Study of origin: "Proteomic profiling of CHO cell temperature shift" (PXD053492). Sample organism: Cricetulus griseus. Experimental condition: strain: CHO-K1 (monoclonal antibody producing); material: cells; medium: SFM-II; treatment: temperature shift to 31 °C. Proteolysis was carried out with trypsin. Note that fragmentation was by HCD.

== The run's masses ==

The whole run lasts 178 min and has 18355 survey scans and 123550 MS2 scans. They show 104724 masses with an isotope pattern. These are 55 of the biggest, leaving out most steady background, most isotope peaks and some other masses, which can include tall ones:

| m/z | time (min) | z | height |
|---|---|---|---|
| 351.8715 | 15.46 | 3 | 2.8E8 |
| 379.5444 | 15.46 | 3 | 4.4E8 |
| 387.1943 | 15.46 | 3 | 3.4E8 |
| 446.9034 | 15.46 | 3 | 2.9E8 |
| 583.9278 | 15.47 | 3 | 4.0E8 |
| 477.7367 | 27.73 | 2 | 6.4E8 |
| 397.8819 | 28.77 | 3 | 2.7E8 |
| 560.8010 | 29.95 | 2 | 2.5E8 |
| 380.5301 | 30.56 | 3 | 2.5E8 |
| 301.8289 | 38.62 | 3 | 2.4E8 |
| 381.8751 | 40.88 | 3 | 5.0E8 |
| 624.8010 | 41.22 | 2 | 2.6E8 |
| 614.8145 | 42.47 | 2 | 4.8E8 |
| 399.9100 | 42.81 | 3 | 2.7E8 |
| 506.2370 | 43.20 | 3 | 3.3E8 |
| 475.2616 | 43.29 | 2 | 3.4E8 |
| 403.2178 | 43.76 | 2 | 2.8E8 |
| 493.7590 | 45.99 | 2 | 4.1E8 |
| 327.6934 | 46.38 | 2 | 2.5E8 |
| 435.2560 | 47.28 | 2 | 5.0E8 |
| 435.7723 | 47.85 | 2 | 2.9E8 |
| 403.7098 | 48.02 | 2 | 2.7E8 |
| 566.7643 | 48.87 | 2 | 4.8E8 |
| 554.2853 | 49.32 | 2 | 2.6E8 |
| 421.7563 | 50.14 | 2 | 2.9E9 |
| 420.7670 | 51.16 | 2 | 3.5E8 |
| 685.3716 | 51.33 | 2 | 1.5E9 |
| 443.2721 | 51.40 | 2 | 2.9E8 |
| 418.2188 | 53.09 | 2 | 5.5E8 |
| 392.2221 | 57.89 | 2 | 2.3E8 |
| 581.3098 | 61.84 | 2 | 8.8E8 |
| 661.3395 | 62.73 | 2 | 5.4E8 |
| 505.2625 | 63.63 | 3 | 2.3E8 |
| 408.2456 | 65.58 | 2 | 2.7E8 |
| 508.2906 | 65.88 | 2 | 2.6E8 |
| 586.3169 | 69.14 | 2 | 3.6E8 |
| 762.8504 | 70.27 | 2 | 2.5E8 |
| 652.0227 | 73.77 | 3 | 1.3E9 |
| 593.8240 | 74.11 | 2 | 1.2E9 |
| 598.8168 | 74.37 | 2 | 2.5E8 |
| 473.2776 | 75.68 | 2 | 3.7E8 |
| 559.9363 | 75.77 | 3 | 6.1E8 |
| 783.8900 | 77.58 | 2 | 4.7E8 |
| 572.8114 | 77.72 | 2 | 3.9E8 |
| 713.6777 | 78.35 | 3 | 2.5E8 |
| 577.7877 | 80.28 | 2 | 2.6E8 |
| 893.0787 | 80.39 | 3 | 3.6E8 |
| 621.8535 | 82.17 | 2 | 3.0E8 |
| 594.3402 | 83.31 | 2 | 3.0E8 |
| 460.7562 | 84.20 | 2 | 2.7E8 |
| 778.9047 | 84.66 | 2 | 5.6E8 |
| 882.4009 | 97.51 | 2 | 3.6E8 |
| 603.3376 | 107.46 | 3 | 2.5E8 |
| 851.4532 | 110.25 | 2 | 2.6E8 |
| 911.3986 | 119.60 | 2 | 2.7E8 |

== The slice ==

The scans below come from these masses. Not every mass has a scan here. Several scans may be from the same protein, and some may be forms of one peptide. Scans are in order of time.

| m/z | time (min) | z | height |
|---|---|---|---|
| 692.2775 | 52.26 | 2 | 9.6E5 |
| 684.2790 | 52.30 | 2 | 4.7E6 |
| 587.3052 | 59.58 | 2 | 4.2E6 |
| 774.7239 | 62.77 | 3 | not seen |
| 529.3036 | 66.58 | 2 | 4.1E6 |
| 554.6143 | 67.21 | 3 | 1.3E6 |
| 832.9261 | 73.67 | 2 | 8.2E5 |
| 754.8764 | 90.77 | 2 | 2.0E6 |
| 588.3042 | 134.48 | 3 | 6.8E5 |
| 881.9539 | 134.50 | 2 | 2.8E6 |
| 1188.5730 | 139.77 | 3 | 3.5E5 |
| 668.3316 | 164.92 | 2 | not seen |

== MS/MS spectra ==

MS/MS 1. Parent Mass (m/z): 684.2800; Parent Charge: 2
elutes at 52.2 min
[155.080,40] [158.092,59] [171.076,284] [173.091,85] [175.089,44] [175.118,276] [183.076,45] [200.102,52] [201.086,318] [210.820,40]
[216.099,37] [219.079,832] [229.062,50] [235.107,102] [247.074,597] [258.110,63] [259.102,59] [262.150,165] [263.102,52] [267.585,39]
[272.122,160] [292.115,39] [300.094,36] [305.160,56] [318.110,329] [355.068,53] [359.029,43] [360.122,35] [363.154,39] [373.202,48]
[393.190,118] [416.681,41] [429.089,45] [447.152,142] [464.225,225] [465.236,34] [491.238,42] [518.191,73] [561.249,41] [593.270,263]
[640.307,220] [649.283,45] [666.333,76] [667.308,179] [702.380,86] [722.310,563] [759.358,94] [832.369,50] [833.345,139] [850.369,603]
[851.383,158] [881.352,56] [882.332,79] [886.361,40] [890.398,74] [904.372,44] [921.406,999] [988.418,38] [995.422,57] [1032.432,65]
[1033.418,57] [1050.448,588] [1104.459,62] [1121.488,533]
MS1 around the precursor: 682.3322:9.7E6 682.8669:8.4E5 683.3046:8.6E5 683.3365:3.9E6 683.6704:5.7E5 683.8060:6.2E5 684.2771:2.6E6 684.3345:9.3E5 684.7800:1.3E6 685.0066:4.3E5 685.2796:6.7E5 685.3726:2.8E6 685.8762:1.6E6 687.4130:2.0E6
Explained peaks: 175.118 y1 +R, 262.150 y2 +S, 393.190 y3 +M, 464.225 y4 +A, 593.270 y5 +E, 722.310 y6 +E, 850.369 y7 +Q, 921.406 y8 +A, 1050.448 y9 +E, 1121.488 y10 +A, 561.249 y10++, 247.074 b2 +DM, 318.110 b3 +A, 447.152 b4 +E, 518.191 b5 +A, 158.092 y1-NH3, 833.345 y7-NH3, 416.681 y7-H2O++, 904.372 y8-NH3, 1032.432 y9-H2O, 1033.418 y9-NH3, 1104.459 y10-NH3, 229.062 b2-H2O, 219.079 a2, 173.091 internal AE-CO, 183.076 internal AE-H2O, 200.102 internal AQ, 201.086 internal AE, 258.110 internal QE, 272.122 internal AEA
Assignment: DMAEAQEEAMSR
P(correct): 99%
Source protein: 26S proteasome non-ATPase regulatory subunit 9 (Psmd9, G3H256)

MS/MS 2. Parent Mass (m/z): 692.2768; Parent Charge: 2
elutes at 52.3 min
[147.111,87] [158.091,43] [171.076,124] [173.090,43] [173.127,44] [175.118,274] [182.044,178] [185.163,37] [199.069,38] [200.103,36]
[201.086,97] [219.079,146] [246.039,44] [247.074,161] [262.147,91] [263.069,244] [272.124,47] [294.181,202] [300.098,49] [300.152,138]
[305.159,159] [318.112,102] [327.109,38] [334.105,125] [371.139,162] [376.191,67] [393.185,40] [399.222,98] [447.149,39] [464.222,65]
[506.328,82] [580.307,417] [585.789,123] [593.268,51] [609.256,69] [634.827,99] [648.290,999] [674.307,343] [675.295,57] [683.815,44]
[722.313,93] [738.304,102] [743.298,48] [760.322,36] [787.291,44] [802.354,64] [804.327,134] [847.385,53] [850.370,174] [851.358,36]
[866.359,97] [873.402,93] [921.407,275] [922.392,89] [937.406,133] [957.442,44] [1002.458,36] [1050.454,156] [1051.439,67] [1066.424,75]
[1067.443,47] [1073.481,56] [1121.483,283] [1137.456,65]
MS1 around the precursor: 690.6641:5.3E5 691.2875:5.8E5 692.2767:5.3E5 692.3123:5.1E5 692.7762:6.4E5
Relative to scan 1, this peptide measures about 15.99 Da heavier. The peaks in common include scan 1's y3, y4, y5, y6, y7, y8, y9 and y10. Shifted by that mass: that scan's b2 to 263.069, b3 to 334.105.
Explained peaks: 175.118 y1 +R, 262.147 y2 +S, 393.185 y3 +M, 464.222 y4 +A, 593.268 y5 +E, 722.313 y6 +E, 850.370 y7 +Q, 921.407 y8 +A, 1050.454 y9 +E, 1121.483 y10 +A, 263.069 b2 +DM(ox), 334.105 b3 +A, 158.091 y1-NH3, 199.069 b2-CH4SO, 272.124 internal AEA
Assignment: DM(ox)AEAQEEAMSR
P(correct): 99%
Source protein: 26S proteasome non-ATPase regulatory subunit 9 (Psmd9, G3H256)

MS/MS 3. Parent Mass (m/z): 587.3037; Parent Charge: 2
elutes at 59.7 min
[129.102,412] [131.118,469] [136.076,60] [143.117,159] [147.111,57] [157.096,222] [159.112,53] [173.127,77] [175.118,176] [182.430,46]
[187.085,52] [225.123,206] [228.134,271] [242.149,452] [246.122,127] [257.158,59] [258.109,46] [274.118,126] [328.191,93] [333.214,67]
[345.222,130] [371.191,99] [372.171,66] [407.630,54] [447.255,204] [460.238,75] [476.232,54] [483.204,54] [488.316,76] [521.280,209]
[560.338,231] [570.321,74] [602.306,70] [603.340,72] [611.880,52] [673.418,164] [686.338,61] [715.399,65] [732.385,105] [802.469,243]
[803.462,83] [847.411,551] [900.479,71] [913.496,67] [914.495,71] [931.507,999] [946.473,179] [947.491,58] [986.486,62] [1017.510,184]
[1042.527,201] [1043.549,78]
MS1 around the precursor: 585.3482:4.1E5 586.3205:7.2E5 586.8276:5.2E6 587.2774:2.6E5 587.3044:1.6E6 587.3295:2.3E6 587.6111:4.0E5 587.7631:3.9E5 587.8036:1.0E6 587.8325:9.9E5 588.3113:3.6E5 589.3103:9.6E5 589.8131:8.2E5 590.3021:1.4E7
Explained peaks: 175.118 y1 +R, 488.316 y4 +IVT, 603.340 y5 +D, 732.385 y6 +E, 847.411 y7 +D, 946.473 y8 +V, 1017.510 y9 +A, 157.096 b2 +GV, 228.134 b3 +A, 129.102 a2
Assignment: GVAVDEDIVTR
P(correct): 90%
Source protein: Torsin (Tor1b, A0A8C2N1C1)

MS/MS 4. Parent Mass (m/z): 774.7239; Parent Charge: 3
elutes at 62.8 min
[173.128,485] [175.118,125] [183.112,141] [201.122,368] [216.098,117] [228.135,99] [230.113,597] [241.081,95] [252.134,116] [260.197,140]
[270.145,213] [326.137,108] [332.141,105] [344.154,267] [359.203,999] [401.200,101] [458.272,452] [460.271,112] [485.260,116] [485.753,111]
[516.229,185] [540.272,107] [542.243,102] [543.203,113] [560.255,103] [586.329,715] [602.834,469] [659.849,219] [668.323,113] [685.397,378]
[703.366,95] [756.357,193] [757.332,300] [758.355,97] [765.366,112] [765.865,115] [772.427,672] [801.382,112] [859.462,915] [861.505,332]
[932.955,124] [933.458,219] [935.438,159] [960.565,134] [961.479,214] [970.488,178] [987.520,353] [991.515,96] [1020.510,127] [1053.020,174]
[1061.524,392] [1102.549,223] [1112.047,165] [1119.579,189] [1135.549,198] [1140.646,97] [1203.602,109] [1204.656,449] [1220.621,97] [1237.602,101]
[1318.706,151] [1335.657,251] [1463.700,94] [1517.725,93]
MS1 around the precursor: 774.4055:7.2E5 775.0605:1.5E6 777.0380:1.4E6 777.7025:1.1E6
Explained peaks: 175.118 y1 +R, 359.203 y3 +PS, 458.272 y4 +V, 586.329 y5 +Q, 685.397 y6 +V, 772.427 y7 +S, 859.462 y8 +S, 987.520 y9 +Q, 1102.549 y10 +D, 1203.602 y11 +T, 1517.725 y14 +GEQ, 961.479 y18++, 1061.524 y20++ +SI, 1112.047 y21++ +T, 201.122 b2 +VT, 991.515 b10, 1119.579 b11 +Q, 1220.621 b12 +T, 1335.657 b13 +D, 668.323 b13++, 1463.700 b14 +Q, 932.955 b18++, 970.488 y9-NH3, 485.260 y9-H2O++, 485.753 y9-NH3++, 1053.020 y20-NH3++, 183.112 b2-H2O, 270.145 b3-H2O, 173.128 a2, 216.098 internal QS, 228.135 internal VQ, 230.113 internal QT, 933.458 b18++ iso1
Assignment: VTSIGPHLGEQTDQSSVQVPSR
P(correct): 99%
Source protein: Myomegalin (I79_012588, G3HP82)

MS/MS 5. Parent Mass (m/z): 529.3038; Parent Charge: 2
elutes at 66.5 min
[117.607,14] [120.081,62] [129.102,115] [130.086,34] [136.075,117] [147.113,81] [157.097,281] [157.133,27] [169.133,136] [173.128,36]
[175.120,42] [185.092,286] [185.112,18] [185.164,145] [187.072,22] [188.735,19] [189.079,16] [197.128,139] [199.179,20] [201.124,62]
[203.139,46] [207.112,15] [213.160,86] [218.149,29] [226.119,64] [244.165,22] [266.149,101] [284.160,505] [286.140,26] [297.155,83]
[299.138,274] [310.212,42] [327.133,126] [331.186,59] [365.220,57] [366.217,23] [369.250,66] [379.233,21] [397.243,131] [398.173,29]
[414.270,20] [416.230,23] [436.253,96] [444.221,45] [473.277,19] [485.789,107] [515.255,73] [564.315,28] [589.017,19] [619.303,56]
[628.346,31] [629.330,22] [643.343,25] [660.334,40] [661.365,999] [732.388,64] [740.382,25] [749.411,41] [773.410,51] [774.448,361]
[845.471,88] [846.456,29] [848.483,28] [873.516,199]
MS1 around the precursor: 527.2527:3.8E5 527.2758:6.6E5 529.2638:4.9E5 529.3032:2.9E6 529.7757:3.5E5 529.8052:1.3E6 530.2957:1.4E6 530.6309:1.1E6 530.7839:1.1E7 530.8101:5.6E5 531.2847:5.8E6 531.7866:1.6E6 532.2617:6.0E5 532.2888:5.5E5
Explained peaks: 147.113 y1 +K, 218.149 y2 +A, 365.220 y3 +F, 436.253 y4 +A, 564.315 y5 +Q, 661.365 y6 +P, 331.186 y6++, 774.448 y7 +L, 873.516 y8 +V, 485.789 y9++ +P, 185.092 b2 +SP, 284.160 b3 +V, 397.243 b4 +L, 129.102 y1-H2O, 130.086 y1-NH3, 201.124 y2-NH3, 266.149 b3-H2O, 379.233 b4-H2O, 157.097 a2, 369.250 a4, 169.133 internal PV-CO, 185.164 internal VL-CO, 197.128 internal PV, 213.160 internal VL, 226.119 internal PQ, 297.155 internal PQA, 310.212 internal PVL, 444.221 internal PQAF, 120.081 immonium F
Assignment: SPVLPQAFAK
P(correct): 99%
Source protein: 26S proteasome non-ATPase regulatory subunit 9 (Psmd9, G3H256)

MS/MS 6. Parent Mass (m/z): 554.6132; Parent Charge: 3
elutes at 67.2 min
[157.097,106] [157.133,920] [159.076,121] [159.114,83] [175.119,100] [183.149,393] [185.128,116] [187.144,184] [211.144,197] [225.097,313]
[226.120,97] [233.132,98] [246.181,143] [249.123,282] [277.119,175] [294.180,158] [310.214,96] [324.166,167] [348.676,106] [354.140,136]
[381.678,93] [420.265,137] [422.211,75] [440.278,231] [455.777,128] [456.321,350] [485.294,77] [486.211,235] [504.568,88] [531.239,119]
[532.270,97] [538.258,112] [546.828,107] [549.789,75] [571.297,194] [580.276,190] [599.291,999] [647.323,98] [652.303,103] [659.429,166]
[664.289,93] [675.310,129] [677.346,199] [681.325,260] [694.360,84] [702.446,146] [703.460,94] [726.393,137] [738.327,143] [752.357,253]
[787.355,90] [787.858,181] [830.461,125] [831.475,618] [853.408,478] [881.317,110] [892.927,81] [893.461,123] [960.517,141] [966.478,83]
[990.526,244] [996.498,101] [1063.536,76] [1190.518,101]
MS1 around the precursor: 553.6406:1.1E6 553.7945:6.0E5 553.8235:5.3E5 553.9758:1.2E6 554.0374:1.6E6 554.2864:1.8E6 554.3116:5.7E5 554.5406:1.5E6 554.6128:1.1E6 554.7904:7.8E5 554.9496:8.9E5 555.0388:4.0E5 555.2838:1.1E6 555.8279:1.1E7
Explained peaks: 422.211 y4, 580.276 y6 +GT, 681.325 y7 +T, 752.357 y8 +A, 853.408 y9 +T, 966.478 y10 +I, 1063.536 y11 +P, 532.270 y11++, 486.211 b5, 599.291 b6 +I, 348.676 b7++ +P, 664.289 y7-NH3, 677.346 b14-H2O++, 571.297 a6
Assignment: HGFSGIPITATGTMGSK
P(correct): 99%
Source protein: Inosine-5'-monophosphate dehydrogenase (Impdh1, A0A9J7F4T8)

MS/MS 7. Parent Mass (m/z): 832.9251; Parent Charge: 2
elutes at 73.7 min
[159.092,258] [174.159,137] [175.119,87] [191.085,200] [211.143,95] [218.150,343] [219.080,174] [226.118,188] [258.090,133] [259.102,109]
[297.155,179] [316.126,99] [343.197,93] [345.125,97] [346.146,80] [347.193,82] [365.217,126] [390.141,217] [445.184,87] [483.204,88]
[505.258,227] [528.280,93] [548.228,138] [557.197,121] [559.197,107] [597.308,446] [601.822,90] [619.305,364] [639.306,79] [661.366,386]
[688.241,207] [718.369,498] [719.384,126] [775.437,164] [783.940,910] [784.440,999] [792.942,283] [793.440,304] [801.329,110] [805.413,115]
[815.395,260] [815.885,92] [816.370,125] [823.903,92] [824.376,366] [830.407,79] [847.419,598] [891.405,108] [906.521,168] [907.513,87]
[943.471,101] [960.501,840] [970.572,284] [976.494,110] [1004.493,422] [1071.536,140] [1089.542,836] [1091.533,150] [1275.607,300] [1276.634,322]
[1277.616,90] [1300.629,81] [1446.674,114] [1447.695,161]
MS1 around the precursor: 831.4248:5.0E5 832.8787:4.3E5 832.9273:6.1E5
Relative to scan 5, this peptide measures about 607.24 Da heavier. Shared peaks include that scan's y2, y3 and y6. Shifted by that mass: scan 5's b3 to 891.405 (b8 here), b4 to 1004.493 (b9 here).
Explained peaks: 218.150 y2 +AK, 365.217 y3 +F, 661.366 y6 +PQA, 970.572 y9 +PVL, 528.280 b5, 891.405 b8 +S(ph)PV, 1004.493 b9 +L, 1300.629 b12 +PQA, 1447.695 b13 +F, 597.308 b6-H3PO4, 793.440 b8-H3PO4, 906.521 b9-H3PO4, 976.494 a9, 783.940 parent-H3PO4++, 259.102 internal GSN, 297.155 internal PQA, 784.440 parent-H3PO4++ iso1
Assignment: RLGSNS(ph)PVLPQAFAK
P(correct): 80%
Not ruled out: something else, probability 20%
Source protein: 26S proteasome non-ATPase regulatory subunit 9 (Psmd9, G3H256), if the peptide is right

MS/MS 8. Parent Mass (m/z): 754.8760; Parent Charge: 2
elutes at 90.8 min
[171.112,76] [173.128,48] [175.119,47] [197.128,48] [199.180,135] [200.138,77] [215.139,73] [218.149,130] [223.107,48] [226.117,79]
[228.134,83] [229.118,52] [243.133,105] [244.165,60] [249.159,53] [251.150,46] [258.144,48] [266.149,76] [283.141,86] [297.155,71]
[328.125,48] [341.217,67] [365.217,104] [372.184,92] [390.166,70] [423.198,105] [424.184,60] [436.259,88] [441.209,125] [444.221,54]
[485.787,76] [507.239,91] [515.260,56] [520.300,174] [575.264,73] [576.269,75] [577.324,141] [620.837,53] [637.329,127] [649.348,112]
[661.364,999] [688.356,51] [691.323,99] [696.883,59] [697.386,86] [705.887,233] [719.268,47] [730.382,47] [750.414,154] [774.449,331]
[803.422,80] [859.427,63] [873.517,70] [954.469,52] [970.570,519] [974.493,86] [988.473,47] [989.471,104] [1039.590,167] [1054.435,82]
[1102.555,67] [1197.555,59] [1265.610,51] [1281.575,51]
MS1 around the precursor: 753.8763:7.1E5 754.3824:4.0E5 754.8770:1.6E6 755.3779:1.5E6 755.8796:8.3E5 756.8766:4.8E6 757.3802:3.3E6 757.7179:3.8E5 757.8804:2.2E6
Against scan 5, this peptide measures about 451.14 Da heavier. The peaks in common include that scan's y2, y3, y4, y6, y7, y8 and y9++.
Explained peaks: 218.149 y2 +AK, 365.217 y3 +F, 436.259 y4 +A, 661.364 y6 +PQ, 774.449 y7 +L, 873.517 y8 +V, 970.570 y9 +P, 485.787 y9++, 171.112 b2 +LG, 258.144 b3 +S, 372.184 b4 +N, 200.138 y2-H2O, 1039.590 y10-H3PO4, 520.300 y10-H3PO4++, 577.324 y11-H3PO4++, 620.837 y12-H3PO4++, 649.348 y13-H3PO4++, 441.209 b5-H3PO4, 637.329 b7-H3PO4, 750.414 b8-H3PO4, 705.887 parent-H3PO4++, 197.128 internal PV, 226.117 internal PQ, 297.155 internal PQA, 444.221 internal PQAF, 515.260 internal PQAFA
Assignment: LGSNS(ph)PVLPQAFAK
P(correct): 99%
Source protein: 26S proteasome non-ATPase regulatory subunit 9 (Psmd9, G3H256)

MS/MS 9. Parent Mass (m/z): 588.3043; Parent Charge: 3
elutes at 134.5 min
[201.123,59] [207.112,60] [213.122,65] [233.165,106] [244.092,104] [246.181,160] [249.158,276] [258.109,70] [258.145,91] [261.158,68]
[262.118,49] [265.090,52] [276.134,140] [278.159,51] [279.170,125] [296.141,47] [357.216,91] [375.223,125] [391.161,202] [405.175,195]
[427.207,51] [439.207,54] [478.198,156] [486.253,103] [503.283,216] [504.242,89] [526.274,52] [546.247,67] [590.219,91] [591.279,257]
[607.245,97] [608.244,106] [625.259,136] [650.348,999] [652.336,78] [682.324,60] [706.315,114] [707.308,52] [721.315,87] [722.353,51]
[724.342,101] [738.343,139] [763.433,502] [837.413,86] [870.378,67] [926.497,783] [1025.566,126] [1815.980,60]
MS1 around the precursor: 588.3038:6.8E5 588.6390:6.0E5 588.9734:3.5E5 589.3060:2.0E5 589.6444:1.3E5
Explained peaks: 246.181 y2 +VK, 375.223 y3 +E, 503.283 y4 +Q, 650.348 y5 +F, 763.433 y6 +I, 926.497 y7 +Y, 1025.566 y8 +V, 201.123 b2 +IS, 591.279 b5 +FNE, 738.343 b6 +F, 837.413 b7 +V, 357.216 y3-H2O, 486.253 y4-NH3, 721.315 b6-NH3, 233.165 internal IF-CO, 244.092 internal NE, 258.109 internal QE, 261.158 internal IF, 262.118 internal FN, 276.134 internal FQ, 391.161 internal FNE, 405.175 internal FQE, 504.242 internal FQEV
Assignment: ISFNEFVYIFQEVK
P(correct): 99%
Source protein: Plastin-3 (PLS3, O88818)

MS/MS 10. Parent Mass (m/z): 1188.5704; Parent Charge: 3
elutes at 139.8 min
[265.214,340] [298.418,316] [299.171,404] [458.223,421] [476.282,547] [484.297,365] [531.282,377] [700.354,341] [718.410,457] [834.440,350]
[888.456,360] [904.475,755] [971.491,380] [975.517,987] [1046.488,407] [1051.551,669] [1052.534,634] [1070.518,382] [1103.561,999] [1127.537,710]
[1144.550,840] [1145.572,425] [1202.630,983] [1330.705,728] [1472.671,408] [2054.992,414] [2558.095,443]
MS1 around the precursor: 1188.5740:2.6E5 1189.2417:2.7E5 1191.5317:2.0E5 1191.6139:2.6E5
Explained peaks: 476.282 y4, 718.410 y6 +LE, 904.475 y8 +AD, 975.517 y9 +A, 1103.561 y10 +Q, 1202.630 y11 +V, 1330.705 y12 +Q, 458.223 b4, 700.354 b6 +EL, 971.491 b9 +SAL, 299.171 internal AVQ
Assignment: ESQIELSALQSMMAVQEDELQVQAADLESLTR via the M+1 peak
P(correct): 30%
Not ruled out: ESQIELSALQSMMAVQ(deam)EDELQVQAADLESLTR, probability 30%; ESQIELSALQ(deam)SMMAVQEDELQVQAADLESLTR, probability 25%
Either deamidation, or the instrument picked a heavier isotope.
Source protein: Myomegalin (I79_012588, G3HP82)

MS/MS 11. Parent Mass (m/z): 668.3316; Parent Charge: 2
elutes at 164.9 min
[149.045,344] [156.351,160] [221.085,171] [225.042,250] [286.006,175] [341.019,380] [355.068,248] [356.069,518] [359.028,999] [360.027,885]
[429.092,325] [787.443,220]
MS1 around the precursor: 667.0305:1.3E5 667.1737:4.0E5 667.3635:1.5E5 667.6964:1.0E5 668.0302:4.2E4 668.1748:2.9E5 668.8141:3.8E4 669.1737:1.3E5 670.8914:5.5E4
Explained peaks: 787.443 y6
Assignment: MC(cam)VGTQEVQKR
P(correct): 50%
Not ruled out: something else, probability 50%
Source protein: Uncharacterized protein (I79_026171, G3IQ74), if the peptide is right

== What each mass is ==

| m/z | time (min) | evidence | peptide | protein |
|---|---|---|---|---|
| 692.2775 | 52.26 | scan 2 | DM(ox)AEAQEEAMSR | Psmd9 |
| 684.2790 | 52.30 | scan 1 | DMAEAQEEAMSR | Psmd9 |
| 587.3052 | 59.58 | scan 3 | GVAVDEDIVTR | Tor1b |
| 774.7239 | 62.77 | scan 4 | VTSIGPHLGEQTDQSSVQVPSR | Myomegalin (G3HP82) |
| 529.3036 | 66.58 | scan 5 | SPVLPQAFAK | Psmd9 |
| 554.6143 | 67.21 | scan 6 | HGFSGIPITATGTMGSK | Impdh1 |
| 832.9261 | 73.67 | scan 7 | RLGSNS(ph)PVLPQAFAK (uncertain) | Psmd9, if the peptide is right |
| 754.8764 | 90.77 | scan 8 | LGSNS(ph)PVLPQAFAK | Psmd9 |
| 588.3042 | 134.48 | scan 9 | ISFNEFVYIFQEVK | PLS3 |
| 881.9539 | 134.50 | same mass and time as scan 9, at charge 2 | ISFNEFVYIFQEVK | PLS3 |
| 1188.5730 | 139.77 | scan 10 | ESQIELSALQSMMAVQEDELQVQAADLESLTR via the M+1 peak (uncertain) | Myomegalin (G3HP82) |
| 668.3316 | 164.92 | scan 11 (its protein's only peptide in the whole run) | MC(cam)VGTQEVQKR (only a guess) | Uncharacterized protein (G3IQ74), if the peptide is right (rests on one peptide) |

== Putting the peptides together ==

- Scans 1, 2, 5 and 8: 3 peptides of 26S proteasome non-ATPase regulatory subunit 9 (Psmd9, G3H256). These scans cover residues 111-122 and 124-137 of its 222 residues. Scan 7 may belong here too.
- Scans 4 and 10: 2 peptides of Myomegalin (I79_012588, G3HP82). These scans cover residues 630-651 and 699-730 of its 2130 residues.